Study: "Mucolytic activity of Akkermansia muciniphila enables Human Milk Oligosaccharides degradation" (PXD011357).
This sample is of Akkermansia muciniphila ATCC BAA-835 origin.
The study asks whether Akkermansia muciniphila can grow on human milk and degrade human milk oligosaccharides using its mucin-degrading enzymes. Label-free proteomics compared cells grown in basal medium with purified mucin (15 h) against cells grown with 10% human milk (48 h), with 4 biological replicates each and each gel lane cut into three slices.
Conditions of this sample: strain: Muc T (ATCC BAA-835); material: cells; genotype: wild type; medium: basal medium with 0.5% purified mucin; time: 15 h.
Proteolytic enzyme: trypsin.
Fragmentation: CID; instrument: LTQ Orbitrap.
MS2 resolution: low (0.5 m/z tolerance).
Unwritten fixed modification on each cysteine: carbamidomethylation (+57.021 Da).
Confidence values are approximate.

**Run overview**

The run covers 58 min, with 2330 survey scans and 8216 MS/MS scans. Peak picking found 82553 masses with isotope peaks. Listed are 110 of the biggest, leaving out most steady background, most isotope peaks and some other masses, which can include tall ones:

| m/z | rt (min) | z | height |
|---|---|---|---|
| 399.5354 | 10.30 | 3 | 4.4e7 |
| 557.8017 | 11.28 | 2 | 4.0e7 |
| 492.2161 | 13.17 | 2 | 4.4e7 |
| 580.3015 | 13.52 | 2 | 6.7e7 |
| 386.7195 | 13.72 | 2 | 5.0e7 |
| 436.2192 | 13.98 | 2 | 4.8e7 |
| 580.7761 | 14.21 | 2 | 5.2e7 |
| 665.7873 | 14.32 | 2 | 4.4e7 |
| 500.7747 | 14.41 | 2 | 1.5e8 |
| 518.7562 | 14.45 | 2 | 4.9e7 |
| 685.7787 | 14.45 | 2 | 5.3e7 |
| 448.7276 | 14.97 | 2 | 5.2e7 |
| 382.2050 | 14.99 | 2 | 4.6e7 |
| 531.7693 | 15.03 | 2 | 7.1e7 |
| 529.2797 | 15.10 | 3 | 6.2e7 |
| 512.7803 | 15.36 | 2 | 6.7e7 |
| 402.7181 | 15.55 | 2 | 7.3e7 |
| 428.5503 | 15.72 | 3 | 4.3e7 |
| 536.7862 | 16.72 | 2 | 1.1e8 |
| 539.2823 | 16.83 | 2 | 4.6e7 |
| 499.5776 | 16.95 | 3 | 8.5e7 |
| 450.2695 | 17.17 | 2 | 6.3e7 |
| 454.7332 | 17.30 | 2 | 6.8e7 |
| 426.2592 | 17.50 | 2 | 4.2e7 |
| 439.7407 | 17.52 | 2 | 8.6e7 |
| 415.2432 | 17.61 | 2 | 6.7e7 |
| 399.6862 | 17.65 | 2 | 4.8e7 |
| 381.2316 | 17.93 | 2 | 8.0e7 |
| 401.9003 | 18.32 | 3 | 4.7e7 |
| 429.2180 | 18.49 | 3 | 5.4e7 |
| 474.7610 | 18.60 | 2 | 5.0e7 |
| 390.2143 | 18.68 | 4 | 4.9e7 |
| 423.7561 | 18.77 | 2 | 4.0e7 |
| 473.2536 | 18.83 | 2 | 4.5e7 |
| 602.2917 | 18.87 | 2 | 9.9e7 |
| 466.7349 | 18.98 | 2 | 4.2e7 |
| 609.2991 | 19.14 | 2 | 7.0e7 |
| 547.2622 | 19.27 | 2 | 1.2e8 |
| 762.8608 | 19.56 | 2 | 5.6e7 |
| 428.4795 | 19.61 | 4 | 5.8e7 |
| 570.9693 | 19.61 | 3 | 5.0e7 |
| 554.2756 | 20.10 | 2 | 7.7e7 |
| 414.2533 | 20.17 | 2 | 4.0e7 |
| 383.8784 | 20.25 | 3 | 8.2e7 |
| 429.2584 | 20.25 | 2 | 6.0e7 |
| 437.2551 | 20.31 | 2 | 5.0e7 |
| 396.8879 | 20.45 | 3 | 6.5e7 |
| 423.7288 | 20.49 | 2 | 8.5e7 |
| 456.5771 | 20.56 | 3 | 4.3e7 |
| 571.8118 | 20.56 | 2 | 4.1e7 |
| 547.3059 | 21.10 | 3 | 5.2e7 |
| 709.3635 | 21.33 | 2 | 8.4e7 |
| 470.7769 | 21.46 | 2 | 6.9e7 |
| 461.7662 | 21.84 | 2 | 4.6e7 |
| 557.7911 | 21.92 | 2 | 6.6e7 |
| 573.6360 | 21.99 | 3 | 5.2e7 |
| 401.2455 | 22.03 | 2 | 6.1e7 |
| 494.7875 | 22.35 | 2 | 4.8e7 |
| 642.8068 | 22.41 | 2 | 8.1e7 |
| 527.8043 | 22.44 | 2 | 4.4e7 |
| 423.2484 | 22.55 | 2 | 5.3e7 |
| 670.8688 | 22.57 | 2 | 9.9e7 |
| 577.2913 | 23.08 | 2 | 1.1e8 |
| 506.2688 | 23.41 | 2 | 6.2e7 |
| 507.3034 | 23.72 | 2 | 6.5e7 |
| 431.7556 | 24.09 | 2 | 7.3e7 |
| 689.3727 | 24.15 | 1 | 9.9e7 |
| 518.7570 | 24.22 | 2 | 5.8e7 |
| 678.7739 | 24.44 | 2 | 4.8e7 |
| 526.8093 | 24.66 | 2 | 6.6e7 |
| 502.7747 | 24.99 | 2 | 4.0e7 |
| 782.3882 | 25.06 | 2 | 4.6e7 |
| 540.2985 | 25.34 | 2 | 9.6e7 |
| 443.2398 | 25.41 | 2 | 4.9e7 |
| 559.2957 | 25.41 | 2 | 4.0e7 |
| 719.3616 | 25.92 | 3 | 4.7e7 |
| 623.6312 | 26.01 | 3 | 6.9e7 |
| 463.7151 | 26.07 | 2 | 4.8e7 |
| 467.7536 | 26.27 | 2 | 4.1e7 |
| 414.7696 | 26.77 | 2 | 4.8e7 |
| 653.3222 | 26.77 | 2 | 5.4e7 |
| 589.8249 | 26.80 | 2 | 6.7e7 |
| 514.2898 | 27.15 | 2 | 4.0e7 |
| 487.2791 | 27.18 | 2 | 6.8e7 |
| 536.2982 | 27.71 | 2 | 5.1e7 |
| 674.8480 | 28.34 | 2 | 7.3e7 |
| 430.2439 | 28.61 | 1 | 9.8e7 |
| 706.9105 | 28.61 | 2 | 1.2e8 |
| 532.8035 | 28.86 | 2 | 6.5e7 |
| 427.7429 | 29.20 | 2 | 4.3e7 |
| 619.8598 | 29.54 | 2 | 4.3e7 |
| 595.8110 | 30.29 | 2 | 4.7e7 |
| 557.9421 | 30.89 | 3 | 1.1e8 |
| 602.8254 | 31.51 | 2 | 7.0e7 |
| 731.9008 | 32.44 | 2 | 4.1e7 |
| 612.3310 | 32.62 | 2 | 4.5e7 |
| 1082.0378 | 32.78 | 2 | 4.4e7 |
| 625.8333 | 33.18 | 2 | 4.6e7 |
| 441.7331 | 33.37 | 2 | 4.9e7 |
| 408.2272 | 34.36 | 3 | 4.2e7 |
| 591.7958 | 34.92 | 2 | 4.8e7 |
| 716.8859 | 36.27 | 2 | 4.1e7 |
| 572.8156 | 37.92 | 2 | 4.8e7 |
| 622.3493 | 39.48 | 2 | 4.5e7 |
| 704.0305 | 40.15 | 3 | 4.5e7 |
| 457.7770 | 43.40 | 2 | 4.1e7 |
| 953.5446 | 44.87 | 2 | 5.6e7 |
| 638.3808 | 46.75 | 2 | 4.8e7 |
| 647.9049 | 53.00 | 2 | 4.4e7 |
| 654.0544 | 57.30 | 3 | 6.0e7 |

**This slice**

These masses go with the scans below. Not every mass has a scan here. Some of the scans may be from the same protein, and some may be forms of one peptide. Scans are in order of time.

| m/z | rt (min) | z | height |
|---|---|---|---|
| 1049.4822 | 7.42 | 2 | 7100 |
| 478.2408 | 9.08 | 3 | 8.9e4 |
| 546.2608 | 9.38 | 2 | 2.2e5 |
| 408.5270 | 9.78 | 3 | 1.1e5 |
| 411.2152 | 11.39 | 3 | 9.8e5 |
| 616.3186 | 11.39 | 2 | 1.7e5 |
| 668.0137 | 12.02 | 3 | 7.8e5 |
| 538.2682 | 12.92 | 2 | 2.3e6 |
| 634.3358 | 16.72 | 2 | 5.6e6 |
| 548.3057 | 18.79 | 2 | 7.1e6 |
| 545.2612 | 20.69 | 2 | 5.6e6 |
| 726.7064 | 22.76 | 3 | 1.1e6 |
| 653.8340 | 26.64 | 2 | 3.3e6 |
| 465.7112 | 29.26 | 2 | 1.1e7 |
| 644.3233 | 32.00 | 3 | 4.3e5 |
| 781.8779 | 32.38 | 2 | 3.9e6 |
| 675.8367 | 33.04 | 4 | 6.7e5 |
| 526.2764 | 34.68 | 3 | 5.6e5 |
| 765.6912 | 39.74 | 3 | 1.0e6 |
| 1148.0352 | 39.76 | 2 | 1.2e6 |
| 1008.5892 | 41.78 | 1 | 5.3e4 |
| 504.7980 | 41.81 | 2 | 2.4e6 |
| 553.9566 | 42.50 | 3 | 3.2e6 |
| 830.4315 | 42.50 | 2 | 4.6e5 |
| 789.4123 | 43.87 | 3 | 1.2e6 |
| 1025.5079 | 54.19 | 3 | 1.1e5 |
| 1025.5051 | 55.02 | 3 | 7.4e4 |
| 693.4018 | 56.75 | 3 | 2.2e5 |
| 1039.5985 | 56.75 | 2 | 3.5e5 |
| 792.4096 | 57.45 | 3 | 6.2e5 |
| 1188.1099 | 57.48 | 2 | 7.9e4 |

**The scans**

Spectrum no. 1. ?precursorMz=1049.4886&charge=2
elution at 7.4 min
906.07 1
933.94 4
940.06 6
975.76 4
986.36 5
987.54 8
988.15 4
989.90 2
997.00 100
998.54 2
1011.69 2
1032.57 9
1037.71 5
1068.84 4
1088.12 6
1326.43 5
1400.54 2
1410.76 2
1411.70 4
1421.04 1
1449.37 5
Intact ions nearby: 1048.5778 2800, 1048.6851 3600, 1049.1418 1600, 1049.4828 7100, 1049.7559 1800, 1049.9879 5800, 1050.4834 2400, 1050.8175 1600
Fragment assignments: none made
Plausible peptides: no reliable match

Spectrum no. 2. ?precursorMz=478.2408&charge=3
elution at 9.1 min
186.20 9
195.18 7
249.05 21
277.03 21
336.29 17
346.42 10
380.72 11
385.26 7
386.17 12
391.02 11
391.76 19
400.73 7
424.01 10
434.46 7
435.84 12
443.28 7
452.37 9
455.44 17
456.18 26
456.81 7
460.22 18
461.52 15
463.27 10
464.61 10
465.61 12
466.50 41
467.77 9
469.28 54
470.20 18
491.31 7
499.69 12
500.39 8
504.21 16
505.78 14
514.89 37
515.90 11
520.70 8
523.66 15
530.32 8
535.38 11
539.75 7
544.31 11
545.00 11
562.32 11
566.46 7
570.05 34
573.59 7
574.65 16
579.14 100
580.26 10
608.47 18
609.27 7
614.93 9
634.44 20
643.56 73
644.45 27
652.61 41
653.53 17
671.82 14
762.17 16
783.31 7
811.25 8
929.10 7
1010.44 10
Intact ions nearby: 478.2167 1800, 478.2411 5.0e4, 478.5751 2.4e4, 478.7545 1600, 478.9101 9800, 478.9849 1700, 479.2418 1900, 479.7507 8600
Fragment assignments:
ion	m/z
y(6)+	570.05
y(7)++	336.29
y(8)++	400.73
y(9)++	465.61
y(10)++	514.89
y(11)++	579.14
b(2)+	277.03
b(4)+	504.21
b(6)+	762.17
b(9)++	544.31
b(11)++	608.47
y(8)-NH3+	783.31
b(9)-H2O++	535.38
a(2)+	249.05
y(12)++ or b(12)++	643.56
Plausible peptides:
- FEKVEETSHGAAK (confident, 99%)

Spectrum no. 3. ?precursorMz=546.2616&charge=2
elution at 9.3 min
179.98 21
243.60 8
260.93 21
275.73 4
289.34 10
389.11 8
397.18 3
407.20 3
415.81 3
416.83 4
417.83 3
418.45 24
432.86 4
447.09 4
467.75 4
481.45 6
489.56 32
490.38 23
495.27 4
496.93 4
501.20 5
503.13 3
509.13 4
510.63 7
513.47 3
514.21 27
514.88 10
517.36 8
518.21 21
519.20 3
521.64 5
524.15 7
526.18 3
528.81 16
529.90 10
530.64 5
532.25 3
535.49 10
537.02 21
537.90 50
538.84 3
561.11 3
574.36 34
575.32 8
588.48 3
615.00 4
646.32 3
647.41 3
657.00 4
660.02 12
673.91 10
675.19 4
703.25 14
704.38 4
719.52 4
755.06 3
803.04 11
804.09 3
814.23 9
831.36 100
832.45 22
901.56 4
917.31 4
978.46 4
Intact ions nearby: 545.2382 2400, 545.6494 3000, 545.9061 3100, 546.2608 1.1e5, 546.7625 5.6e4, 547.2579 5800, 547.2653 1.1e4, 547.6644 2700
Fragment assignments:
ion	m/z
y(2)+	289.34
y(3)+	418.45
y(4)+	517.36
y(5)+	574.36
y(6)+	703.25
y(7)+	831.36
y(8)+	978.46
y(8)++	489.56
b(2)+	260.93
b(3)+	389.11
b(4)+	518.21
b(8)+	917.31
b(4)-NH3+	501.20
a(6)+	646.32
precursor-H2O++	537.02
b(4)+ isotope	519.20
y(6)+ isotope	704.38
y(7)+ isotope	832.45
Plausible peptides:
- IM[Oxidation]QEGVENR (confident, 99%)

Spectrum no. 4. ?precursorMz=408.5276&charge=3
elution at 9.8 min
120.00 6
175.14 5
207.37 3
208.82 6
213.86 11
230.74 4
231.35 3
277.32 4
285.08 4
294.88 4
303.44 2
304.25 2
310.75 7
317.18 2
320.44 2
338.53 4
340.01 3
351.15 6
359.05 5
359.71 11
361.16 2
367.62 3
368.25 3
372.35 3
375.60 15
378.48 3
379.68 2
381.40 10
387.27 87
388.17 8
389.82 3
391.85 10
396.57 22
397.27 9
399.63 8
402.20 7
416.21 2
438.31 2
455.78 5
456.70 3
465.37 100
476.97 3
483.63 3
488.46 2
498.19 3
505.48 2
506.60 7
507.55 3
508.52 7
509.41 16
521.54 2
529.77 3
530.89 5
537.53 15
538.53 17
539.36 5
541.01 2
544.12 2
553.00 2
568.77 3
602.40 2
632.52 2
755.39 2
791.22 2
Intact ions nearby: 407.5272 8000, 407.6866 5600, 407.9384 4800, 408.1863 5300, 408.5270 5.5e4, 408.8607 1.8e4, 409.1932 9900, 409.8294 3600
Fragment assignments:
ion	m/z
y(1)+	175.14
y(3)+	416.21
y(5)+	632.52
y(6)++	396.57
y(7)++	465.37
y(8)++	538.53
y(8)+++	359.71
Plausible peptides:
- FM[Oxidation]HCSELKR (confident, 99%)

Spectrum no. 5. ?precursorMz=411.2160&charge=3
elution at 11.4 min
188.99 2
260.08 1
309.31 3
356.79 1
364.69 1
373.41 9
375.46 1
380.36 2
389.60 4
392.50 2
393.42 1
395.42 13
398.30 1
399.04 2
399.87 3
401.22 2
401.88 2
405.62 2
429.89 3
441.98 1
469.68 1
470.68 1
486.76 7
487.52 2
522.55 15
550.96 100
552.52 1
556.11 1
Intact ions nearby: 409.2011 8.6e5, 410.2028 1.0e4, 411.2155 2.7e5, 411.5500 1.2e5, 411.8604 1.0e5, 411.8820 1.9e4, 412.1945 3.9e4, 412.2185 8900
Fragment assignments:
ion	m/z
y(6)++	309.31
y(7)++	373.41
y(8)++	429.89
y(9)++	486.76
y(10)++	522.55
y(11)++	550.96
b(2)+	188.99
Plausible peptides:
- MGANIQGAGTRR (confident, 99%)

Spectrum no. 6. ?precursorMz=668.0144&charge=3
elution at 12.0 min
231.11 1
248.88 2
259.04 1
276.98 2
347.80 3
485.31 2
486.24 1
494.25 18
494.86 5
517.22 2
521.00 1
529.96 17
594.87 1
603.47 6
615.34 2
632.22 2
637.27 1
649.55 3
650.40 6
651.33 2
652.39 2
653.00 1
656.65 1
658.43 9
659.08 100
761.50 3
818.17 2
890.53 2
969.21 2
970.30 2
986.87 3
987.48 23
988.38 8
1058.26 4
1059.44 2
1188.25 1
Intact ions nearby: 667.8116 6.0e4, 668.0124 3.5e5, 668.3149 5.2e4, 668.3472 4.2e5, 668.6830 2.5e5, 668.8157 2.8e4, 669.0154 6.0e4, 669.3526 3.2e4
Fragment assignments: none made
Plausible peptides: no confident match

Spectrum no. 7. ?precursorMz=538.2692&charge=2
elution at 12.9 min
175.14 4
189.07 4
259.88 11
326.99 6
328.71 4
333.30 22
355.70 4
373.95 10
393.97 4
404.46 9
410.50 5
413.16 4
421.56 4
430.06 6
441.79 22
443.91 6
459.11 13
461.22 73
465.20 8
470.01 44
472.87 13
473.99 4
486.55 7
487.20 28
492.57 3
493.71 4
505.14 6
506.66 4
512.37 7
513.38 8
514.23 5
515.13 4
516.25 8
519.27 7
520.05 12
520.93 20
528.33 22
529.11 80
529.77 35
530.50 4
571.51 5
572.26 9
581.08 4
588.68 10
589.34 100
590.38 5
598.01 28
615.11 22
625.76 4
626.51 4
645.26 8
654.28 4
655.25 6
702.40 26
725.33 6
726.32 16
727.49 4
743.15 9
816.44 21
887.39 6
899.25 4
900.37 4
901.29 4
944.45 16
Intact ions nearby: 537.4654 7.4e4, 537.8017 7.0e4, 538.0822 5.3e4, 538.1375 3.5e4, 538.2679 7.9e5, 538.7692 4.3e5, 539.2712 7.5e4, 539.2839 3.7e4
Fragment assignments:
ion	m/z
y(1)+	175.14
y(3)+	333.30
y(5)+	461.22
y(6)+	589.34
y(7)+	702.40
y(8)+	816.44
y(9)+	887.39
y(10)+	944.45
y(10)++	472.87
b(2)+	189.07
b(3)+	259.88
b(4)+	373.95
b(5)+	487.20
b(6)+	615.11
b(8)+	743.15
b(10)+	901.29
y(6)-NH3+	572.26
b(7)-H2O+	654.28
b(7)-NH3+	655.25
b(8)-H2O+	725.33
b(8)-NH3+	726.32
precursor-H2O++	529.11
y(6)+ isotope	590.38
b(8)-NH3+ isotope	727.49
Plausible peptides:
- MGANIQGAGTR (confident, 99%)

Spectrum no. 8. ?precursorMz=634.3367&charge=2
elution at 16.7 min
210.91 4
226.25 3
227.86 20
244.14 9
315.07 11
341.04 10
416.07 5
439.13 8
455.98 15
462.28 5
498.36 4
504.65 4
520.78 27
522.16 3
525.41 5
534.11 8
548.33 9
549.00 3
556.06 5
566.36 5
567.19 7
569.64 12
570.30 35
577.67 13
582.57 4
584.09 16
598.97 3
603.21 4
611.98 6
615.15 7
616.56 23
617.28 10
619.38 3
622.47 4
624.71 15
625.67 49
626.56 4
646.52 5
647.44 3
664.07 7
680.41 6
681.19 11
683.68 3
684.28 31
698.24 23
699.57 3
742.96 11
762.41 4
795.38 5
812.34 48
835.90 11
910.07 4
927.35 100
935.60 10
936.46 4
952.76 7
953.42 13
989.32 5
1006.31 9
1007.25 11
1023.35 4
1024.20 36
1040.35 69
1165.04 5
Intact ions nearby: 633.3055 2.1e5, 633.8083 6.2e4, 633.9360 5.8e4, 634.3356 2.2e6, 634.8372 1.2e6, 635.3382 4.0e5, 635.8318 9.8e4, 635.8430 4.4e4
Fragment assignments: none made
Plausible peptides: unidentified

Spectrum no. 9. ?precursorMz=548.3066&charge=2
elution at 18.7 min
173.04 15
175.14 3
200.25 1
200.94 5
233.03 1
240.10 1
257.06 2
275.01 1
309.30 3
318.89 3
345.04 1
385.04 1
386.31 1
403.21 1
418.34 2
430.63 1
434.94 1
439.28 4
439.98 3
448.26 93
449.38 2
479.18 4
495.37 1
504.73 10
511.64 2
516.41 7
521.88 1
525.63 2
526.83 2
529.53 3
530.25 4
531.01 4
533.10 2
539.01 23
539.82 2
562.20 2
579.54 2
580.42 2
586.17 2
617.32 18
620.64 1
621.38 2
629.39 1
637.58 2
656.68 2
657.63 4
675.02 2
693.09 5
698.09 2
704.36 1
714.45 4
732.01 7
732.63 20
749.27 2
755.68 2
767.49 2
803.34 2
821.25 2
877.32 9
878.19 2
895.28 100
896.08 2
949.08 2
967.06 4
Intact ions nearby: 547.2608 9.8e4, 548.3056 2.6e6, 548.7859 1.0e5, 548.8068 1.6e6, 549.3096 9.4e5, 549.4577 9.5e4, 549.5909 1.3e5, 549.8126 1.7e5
Fragment assignments:
ion	m/z
y(4)+	516.41
y(5)+	617.32
y(5)++	309.30
y(6)+	732.63
y(7)+	895.28
y(7)++	448.26
y(8)++	504.73
b(2)+	200.94
b(4)+	479.18
b(6)+	693.09
b(7)+	821.25
y(7)-H2O+	877.32
b(7)-H2O+	803.34
a(2)+	173.04
precursor-H2O++	539.01
y(7)-H2O+ isotope	878.19
Plausible peptides:
- SIYDTIQKK (confident, 99%)

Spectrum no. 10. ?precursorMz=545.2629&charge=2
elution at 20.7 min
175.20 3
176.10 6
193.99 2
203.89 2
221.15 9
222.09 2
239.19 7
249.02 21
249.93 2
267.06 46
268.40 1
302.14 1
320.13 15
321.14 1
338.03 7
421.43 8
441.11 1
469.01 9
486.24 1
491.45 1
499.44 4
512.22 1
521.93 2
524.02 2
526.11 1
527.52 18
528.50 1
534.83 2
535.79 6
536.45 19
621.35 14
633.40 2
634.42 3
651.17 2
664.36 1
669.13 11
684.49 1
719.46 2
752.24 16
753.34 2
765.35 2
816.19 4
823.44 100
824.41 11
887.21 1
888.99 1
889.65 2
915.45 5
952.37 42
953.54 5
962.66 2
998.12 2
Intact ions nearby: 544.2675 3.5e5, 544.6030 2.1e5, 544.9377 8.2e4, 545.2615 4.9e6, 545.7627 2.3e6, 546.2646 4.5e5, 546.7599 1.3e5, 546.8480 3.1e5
Fragment assignments:
ion	m/z
y(1)+	175.20
y(3)+	421.43
y(5)+	621.35
y(6)+	752.24
y(7)+	823.44
y(8)+	952.37
b(2)+	267.06
b(3)+	338.03
b(4)+	469.01
b(6)+	669.13
b(7)+	816.19
b(8)+	915.45
b(2)-H2O+	249.02
b(3)-H2O+	320.13
a(2)+	239.19
precursor-H2O++	536.45
y(6)+ isotope	753.34
y(7)+ isotope	824.41
y(8)+ isotope	953.54
Plausible peptides:
- HEAMAEFVR (confident, 99%)

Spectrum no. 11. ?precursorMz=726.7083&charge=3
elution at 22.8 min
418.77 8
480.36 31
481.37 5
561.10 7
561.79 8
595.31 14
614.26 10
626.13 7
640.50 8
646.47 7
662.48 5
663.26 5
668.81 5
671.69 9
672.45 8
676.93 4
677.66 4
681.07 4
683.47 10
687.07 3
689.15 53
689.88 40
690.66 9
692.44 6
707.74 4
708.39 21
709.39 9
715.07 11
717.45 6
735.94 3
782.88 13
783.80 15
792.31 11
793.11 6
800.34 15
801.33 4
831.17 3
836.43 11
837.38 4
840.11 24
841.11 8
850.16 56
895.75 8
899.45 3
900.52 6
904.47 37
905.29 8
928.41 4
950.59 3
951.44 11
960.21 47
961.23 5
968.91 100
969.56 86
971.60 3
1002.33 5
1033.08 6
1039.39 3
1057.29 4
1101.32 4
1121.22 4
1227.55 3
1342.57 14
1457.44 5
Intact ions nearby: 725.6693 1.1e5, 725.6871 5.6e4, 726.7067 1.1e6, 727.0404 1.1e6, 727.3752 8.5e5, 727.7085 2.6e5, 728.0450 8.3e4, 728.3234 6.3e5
Fragment assignments:
ion	m/z
y(5)+	595.31
y(6)+	708.39
y(7)+	836.43
y(7)++	418.77
y(8)+	951.44
y(11)++	640.50
b(8)+	899.45
b(11)+	1227.55
b(11)++	614.26
b(12)+	1342.57
b(12)++	671.69
b(13)++	735.94
b(14)++	792.31
b(10)-H2O++	561.79
y(6)+ isotope	709.39
y(7)+ isotope	837.38
Plausible peptides:
- RLVNGNMNKISDQIMEGMK (possible, 50%)
- anything else (possible, 50%)

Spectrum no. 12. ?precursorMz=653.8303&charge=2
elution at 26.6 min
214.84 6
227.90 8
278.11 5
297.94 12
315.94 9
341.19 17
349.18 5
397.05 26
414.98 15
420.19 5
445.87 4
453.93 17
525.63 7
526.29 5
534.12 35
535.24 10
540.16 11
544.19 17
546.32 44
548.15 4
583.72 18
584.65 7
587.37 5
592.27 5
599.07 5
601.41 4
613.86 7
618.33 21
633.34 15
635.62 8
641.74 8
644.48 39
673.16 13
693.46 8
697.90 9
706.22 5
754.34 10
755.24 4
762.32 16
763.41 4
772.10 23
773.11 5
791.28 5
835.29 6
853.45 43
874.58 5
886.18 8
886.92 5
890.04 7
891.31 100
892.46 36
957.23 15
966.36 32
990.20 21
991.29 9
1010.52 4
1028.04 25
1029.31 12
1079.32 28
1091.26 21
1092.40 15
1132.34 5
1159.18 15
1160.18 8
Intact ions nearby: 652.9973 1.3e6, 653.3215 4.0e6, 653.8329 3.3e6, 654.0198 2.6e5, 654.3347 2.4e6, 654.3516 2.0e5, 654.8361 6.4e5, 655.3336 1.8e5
Fragment assignments:
ion	m/z
y(2)+	278.11
y(3)+	349.18
y(4)+	420.19
y(5)+	534.12
y(6)+	633.34
y(7)+	762.32
y(8)+	891.31
y(9)+	990.20
y(10)+	1091.26
y(10)++	546.32
b(2)+	214.84
b(3)+	315.94
b(4)+	414.98
b(5)+	544.19
b(6)+	673.16
b(7)+	772.10
b(8)+	886.18
b(9)+	957.23
b(10)+	1028.04
b(11)+	1159.18
b(3)-H2O+	297.94
b(4)-H2O+	397.05
precursor-H2O++	644.48
y(5)+ isotope	535.24
y(7)+ isotope	763.41
b(7)+ isotope	773.11
y(8)+ isotope	892.46
y(9)+ isotope	991.29
y(10)+ isotope	1092.40
b(11)+ isotope	1160.18
Plausible peptides:
- DVTVEEVNAAMK isolated at M+1 (probable, 90%)
- NILICTGCVTR (unlikely, 5%)

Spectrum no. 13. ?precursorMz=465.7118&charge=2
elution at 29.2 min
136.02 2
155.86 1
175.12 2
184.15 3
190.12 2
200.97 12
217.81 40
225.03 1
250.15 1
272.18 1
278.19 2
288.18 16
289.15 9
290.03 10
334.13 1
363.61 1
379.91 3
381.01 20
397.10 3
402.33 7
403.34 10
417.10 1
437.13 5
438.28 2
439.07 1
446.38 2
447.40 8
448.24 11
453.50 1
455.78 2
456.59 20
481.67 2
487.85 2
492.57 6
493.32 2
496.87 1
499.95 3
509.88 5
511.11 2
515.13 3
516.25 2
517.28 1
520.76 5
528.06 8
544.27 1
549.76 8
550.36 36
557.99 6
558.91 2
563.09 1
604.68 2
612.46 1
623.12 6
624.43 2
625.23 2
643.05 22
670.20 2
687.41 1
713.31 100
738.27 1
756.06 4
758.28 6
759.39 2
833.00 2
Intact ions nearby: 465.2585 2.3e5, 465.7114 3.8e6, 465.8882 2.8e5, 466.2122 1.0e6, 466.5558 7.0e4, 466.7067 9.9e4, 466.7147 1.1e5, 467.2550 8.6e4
Fragment assignments:
ion	m/z
y(1)+	175.12
y(2)+	288.18
y(3)+	403.34
y(4)+	550.36
y(5)+	713.31
y(6)++	437.13
b(2)+	217.81
b(3)+	381.01
b(4)+	528.06
b(5)+	643.05
b(6)+	756.06
b(2)-NH3+	200.97
precursor-H2O++	456.59
imm. Y	136.02
Plausible peptides:
- GCYFDLR (confident, 99%)

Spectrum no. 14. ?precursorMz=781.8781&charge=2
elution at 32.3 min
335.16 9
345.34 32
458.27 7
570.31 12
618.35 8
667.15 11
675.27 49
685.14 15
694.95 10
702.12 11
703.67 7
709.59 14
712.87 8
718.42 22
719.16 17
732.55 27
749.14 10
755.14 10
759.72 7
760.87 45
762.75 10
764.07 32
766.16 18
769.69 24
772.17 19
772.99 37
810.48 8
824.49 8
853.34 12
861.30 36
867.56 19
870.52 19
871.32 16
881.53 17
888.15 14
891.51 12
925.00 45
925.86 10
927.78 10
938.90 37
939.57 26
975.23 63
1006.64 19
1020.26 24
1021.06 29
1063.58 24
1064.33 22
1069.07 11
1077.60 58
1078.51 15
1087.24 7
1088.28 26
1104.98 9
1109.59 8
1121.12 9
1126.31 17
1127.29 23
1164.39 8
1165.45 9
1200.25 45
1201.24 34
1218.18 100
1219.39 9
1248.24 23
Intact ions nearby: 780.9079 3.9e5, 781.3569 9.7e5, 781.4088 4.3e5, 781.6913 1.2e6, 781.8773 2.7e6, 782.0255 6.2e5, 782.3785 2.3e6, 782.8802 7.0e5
Fragment assignments:
ion	m/z
y(4)+	458.27
y(5)+	618.35
y(7)+	861.30
y(8)+	975.23
y(9)+	1088.28
y(10)+	1248.24
y(12)++	703.67
b(7)+	702.12
b(8)+	888.15
b(11)+	1218.18
b(7)-NH3+	685.14
b(10)-H2O+	1087.24
b(11)-H2O+	1200.25
y(6)+ or y(11)++	675.27
precursor-H2O++	772.99
b(11)-H2O+ isotope	1201.24
Plausible peptides:
- VGGTCLNWGCIPTK (confident, 99%)

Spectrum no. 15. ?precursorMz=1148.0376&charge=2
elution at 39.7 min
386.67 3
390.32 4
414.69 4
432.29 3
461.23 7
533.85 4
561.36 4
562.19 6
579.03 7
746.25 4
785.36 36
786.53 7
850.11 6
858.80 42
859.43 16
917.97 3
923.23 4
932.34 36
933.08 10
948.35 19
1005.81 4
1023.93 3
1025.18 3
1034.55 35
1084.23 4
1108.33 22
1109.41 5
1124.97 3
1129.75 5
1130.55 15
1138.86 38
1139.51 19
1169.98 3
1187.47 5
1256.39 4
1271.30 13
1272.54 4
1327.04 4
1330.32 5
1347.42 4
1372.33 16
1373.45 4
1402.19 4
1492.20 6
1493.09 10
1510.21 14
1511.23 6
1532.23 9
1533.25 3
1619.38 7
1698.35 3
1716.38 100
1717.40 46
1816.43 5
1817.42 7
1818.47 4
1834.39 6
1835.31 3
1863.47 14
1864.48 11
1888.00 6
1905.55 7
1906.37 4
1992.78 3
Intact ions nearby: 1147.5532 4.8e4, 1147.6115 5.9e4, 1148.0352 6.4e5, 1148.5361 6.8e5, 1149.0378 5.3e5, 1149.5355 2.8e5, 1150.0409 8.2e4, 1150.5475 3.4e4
Fragment assignments:
ion	m/z
y(5)+	461.23
y(8)+	785.36
y(9)+	948.35
y(10)+	1108.33
y(11)+	1271.30
y(12)+	1372.33
y(13)+	1532.23
y(14)+	1619.38
y(15)+	1716.38
y(15)++	858.80
y(16)+	1863.47
y(16)++	932.34
y(17)++	1005.81
y(18)++	1034.55
b(5)+	579.03
b(10)+	1187.47
b(11)+	1347.42
b(12)+	1510.21
b(15)+	1834.39
b(16)+	1905.55
y(15)-H2O+	1698.35
b(7)-NH3+	746.25
b(11)-NH3+	1330.32
b(12)-H2O+	1492.20
b(15)-H2O+	1816.43
b(15)-NH3+	1817.42
precursor-H2O++	1138.86
y(8)+ isotope	786.53
y(10)+ isotope	1109.41
y(12)+ isotope	1373.45
b(12)+ isotope	1511.23
y(13)+ isotope	1533.25
y(15)+ isotope	1717.40
b(15)-NH3+ isotope	1818.47
b(15)+ isotope	1835.31
y(16)+ isotope	1864.48
b(16)+ isotope	1906.37
Plausible peptides:
- QVGFFPSCTYCYPQVASVGK (confident, 99%)

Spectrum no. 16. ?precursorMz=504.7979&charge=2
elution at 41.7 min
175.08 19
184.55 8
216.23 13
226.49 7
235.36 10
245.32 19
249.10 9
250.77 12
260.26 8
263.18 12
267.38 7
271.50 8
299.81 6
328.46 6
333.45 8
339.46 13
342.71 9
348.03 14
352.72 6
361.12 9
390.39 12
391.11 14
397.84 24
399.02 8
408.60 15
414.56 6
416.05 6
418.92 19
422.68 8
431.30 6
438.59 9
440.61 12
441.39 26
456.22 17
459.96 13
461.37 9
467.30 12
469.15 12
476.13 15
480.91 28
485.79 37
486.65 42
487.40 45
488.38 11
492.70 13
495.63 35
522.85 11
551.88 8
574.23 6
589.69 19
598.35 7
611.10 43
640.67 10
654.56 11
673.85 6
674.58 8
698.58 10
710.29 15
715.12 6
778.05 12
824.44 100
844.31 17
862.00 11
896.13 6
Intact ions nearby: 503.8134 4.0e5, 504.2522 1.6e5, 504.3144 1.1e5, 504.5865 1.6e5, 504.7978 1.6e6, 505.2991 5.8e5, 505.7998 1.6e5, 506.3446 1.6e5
Fragment assignments:
ion	m/z
y(5)+	611.10
y(6)+	710.29
y(8)+	824.44
b(8)+	715.12
b(9)-H2O+	844.31
a(7)+	574.23
precursor-H2O++	495.63
Plausible peptides:
- LAGGVGFLFK (probable, 95%)

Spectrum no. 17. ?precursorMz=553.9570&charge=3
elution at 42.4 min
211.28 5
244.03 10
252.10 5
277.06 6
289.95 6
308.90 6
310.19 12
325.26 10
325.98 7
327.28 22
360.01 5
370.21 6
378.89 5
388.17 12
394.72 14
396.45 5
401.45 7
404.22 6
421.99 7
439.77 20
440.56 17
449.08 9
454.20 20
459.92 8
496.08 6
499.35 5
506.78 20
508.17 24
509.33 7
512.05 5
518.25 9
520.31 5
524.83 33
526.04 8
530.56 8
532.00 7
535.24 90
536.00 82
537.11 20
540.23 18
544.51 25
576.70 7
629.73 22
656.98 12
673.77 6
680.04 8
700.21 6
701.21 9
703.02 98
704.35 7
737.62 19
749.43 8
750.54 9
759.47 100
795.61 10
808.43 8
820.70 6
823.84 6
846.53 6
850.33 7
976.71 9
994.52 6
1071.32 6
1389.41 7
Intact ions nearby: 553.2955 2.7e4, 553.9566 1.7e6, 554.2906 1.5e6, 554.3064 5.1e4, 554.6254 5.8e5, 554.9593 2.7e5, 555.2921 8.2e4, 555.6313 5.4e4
Fragment assignments:
ion	m/z
y(2)+	310.19
y(3)+	496.08
y(5)++	370.21
y(8)++	508.17
y(11)++	629.73
y(12)++	703.02
y(13)++	759.47
y(13)+++	506.78
y(13)-H2O++	750.54
b(9)-H2O+	846.53
Plausible peptides:
- AAIFSVGAFGDKWYK (confident, 99%)

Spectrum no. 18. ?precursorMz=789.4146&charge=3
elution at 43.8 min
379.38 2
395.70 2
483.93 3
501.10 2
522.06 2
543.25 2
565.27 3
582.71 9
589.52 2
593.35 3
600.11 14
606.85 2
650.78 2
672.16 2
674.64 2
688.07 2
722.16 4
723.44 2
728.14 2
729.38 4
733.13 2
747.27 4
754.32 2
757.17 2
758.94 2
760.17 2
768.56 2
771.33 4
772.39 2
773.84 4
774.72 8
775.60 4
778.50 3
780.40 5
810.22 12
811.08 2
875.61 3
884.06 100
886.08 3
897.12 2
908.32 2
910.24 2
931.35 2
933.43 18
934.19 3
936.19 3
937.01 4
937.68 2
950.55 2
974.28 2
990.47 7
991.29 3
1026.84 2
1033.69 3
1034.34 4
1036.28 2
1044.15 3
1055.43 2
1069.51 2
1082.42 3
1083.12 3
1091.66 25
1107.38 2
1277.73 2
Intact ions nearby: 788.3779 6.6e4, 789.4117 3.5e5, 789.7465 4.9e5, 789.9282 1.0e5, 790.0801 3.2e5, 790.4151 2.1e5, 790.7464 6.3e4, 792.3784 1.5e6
Fragment assignments: none made
Plausible peptides: unassigned

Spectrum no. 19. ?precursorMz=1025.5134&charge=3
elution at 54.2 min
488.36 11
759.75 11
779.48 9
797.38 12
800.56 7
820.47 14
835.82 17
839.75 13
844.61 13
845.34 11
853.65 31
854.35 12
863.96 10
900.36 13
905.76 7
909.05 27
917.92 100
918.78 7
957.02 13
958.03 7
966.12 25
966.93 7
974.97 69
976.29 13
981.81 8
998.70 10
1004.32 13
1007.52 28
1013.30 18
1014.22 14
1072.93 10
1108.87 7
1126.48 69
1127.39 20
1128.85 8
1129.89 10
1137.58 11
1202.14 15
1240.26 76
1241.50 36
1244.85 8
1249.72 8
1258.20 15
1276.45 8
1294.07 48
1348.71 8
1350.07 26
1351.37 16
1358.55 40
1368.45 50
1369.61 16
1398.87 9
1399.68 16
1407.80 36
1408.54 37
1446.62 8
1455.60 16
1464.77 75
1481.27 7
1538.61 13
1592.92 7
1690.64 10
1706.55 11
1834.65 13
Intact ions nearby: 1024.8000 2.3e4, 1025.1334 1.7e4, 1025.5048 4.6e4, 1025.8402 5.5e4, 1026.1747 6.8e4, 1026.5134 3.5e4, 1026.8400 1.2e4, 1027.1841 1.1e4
Fragment assignments:
ion	m/z
y(10)+	1126.48
y(11)+	1240.26
y(12)+	1368.45
y(14)+	1538.61
y(15)++	820.47
y(16)++	863.96
b(8)+	1004.32
b(14)++	797.38
b(15)+	1706.55
b(15)++	853.65
b(16)+	1834.65
b(16)++	917.92
b(17)++	974.97
b(19)++	1072.93
b(20)++	1137.58
b(21)++	1202.14
b(22)++	1258.20
b(23)++	1294.07
b(24)++	1358.55
b(25)++	1408.54
b(26)++	1464.77
b(13)-H2O++	759.75
b(15)-H2O++	844.61
b(26)-H2O++	1455.60
a(8)+	976.29
b(17)-H2O++ or b(17)-NH3++	966.12
b(24)-NH3++ or b(24)-H2O++	1350.07
y(25)++ or b(25)-H2O++	1398.87
y(10)+ isotope	1127.39
y(12)+ isotope	1369.61
Plausible peptides:
- YDTICITHNETSTGIQNPVEEIAEVLK (probable, 90%)

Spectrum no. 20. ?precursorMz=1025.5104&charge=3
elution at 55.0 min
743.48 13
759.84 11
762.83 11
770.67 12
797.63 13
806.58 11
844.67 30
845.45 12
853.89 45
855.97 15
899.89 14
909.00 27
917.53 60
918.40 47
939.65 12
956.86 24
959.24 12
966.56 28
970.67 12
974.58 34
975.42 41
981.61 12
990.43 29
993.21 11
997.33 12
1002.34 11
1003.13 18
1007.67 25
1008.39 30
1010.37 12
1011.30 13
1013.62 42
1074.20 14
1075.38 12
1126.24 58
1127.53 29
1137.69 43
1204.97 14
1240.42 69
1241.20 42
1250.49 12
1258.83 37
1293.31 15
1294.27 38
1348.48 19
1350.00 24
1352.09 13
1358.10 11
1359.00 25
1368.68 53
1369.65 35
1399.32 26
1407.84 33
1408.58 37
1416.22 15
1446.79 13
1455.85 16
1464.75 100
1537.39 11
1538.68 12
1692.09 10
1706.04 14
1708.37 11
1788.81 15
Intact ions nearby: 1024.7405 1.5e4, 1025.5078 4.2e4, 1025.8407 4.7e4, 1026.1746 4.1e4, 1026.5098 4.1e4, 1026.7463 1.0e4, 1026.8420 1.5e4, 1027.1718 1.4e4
Same precursor as scan 19. The peaks in common include that scan's b(20)++, b(23)++, b(25)++, b(26)++, y(10)+, y(11)+, y(12)+ and y(14)+.
Fragment assignments:
ion	m/z
y(10)+	1126.24
y(11)+	1240.42
y(12)+	1368.68
y(14)+	1538.68
b(11)+	1348.48
b(14)++	797.63
b(15)++	853.89
b(16)++	917.53
b(17)++	975.42
b(20)++	1137.69
b(22)++	1258.83
b(23)++	1294.27
b(25)++	1408.58
b(26)++	1464.75
y(9)-H2O+	1011.30
b(13)-H2O++	759.84
b(15)-H2O++	844.67
y(12)+ isotope	1369.65
Plausible peptides:
- YDTICITHNETSTGIQNPVEEIAEVLK (confident, 99%)

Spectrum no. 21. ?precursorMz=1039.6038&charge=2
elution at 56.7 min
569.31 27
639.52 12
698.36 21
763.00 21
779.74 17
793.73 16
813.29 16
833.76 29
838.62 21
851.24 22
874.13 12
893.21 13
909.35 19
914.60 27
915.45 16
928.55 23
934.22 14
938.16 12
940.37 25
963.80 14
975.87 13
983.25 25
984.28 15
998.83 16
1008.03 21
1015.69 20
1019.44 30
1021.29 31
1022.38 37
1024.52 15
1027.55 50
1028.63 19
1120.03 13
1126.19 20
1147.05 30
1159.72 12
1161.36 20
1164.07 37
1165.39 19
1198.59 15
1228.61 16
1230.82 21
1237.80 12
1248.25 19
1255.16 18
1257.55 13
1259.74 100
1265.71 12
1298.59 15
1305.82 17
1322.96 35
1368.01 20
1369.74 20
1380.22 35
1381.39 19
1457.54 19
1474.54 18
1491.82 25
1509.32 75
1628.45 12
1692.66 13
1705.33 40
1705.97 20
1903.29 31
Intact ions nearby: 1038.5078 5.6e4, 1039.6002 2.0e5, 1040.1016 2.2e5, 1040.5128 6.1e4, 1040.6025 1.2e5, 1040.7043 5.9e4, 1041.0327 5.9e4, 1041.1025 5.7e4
Fragment assignments:
ion	m/z
y(5)+	569.31
y(6)+	698.36
y(7)+	813.29
y(8)+	914.60
y(9)+	1027.55
y(12)+	1298.59
y(13)+	1369.74
b(9)+	851.24
b(13)+	1265.71
b(17)+	1705.97
b(15)-H2O+	1491.82
y(8)+ isotope	915.45
y(9)+ isotope	1028.63
Plausible peptides:
- NASLPILAASLLTDEPVVVR (confident, 99%)

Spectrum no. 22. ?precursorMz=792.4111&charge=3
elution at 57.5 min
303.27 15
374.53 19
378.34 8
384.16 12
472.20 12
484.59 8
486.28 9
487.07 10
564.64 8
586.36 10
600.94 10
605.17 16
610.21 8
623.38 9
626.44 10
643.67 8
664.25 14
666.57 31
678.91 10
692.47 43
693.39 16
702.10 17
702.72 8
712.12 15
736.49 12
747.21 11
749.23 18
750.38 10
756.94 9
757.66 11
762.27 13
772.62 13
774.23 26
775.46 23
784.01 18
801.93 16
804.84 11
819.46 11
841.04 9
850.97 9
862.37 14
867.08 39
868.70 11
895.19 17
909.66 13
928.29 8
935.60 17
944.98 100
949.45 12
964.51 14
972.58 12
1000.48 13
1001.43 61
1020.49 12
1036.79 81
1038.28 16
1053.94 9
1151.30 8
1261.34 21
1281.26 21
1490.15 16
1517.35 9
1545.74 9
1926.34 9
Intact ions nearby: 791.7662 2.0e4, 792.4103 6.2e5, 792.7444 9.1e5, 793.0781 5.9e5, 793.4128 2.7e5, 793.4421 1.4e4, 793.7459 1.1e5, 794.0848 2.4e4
Fragment assignments:
ion	m/z
y(2)+	303.27
y(3)+	374.53
y(5)+	586.36
y(6)+	643.67
y(7)+	772.62
y(9)+	972.58
y(13)++	664.25
y(16)++	850.97
b(12)++	666.57
b(13)++	702.72
b(16)++	867.08
b(18)++	944.98
b(19)++	1001.43
b(20)++	1036.79
y(6)-NH3+	626.44
Plausible peptides:
- LVDMGCEPFLVAASLEGVLAQR (confident, 99%)

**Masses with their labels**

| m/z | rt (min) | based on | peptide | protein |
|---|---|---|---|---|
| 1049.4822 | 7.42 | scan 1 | unlabelled | - |
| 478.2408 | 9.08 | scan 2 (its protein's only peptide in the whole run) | FEKVEETSHGAAK | Membrane-fusion protein-like protein (B2UR01) (rests on one peptide) |
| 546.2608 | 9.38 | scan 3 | IM[Oxidation]QEGVENR | Alanine--glyoxylate transaminase (B2UQ05) |
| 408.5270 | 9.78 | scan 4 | FM[Oxidation]HCSELKR | murA |
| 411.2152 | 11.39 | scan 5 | MGANIQGAGTRR | murA |
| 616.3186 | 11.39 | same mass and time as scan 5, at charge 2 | MGANIQGAGTRR | murA |
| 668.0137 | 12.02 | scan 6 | unlabelled | - |
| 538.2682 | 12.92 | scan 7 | MGANIQGAGTR | murA |
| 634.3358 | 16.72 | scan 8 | unlabelled | - |
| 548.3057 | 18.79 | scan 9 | SIYDTIQKK | Alanine--glyoxylate transaminase (B2UQ05) |
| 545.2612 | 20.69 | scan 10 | HEAMAEFVR | Alanine--glyoxylate transaminase (B2UQ05) |
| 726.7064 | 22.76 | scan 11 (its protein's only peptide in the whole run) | RLVNGNMNKISDQIMEGMK (uncertain) | Glutamyl-tRNA amidotransferase (A0AAP8NNM4), if the peptide is right (rests on one peptide) |
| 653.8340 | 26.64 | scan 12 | DVTVEEVNAAMK isolated at M+1 | Glyceraldehyde-3-phosphate dehydrogenase (B2UKW7) |
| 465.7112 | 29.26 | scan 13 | GCYFDLR | Alanine--glyoxylate transaminase (B2UQ05) |
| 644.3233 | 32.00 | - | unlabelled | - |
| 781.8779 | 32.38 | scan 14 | VGGTCLNWGCIPTK | Dihydrolipoyl dehydrogenase (B2UM63) |
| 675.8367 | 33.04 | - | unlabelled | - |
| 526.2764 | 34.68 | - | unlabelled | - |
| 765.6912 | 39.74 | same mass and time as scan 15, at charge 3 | QVGFFPSCTYCYPQVASVGK | Dihydrolipoyl dehydrogenase (B2UM63) |
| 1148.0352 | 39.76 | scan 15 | QVGFFPSCTYCYPQVASVGK | Dihydrolipoyl dehydrogenase (B2UM63) |
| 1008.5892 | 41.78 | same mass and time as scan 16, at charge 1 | LAGGVGFLFK | Dihydrolipoyl dehydrogenase (B2UM63) |
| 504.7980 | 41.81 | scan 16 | LAGGVGFLFK | Dihydrolipoyl dehydrogenase (B2UM63) |
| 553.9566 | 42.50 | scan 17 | AAIFSVGAFGDKWYK | Alanine--glyoxylate transaminase (B2UQ05) |
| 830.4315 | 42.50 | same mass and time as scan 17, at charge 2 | AAIFSVGAFGDKWYK | Alanine--glyoxylate transaminase (B2UQ05) |
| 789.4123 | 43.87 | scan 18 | unlabelled | - |
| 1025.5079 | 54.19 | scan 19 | YDTICITHNETSTGIQNPVEEIAEVLK | Alanine--glyoxylate transaminase (B2UQ05) |
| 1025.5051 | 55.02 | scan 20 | YDTICITHNETSTGIQNPVEEIAEVLK | Alanine--glyoxylate transaminase (B2UQ05) |
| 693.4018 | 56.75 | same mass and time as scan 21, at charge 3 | NASLPILAASLLTDEPVVVR | murA |
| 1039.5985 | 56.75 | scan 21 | NASLPILAASLLTDEPVVVR | murA |
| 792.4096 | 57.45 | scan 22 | LVDMGCEPFLVAASLEGVLAQR | Type II secretion system protein E (B2ULL8) |
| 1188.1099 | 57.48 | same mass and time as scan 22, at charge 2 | LVDMGCEPFLVAASLEGVLAQR | Type II secretion system protein E (B2ULL8) |

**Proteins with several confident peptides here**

- Scans 3, 9, 10, 13, 17, 19 and 20: 6 peptides of Alanine--glyoxylate transaminase (Amuc_0703, B2UQ05). These scans cover residues 77-91, 125-151, 215-230, 253-261 and 265-273 of its 357 residues.
- Scans 4, 5, 7 and 21: 4 peptides of UDP-N-acetylglucosamine 1-carboxyvinyltransferase (murA, B2UNJ3). These scans cover residues 23-42, 204-215 and 336-344 of its 425 residues.
- Scans 14, 15 and 16: 3 peptides of Dihydrolipoyl dehydrogenase (Amuc_1689, B2UM63). These scans cover residues 36-49, 93-102 and 339-358 of its 462 residues.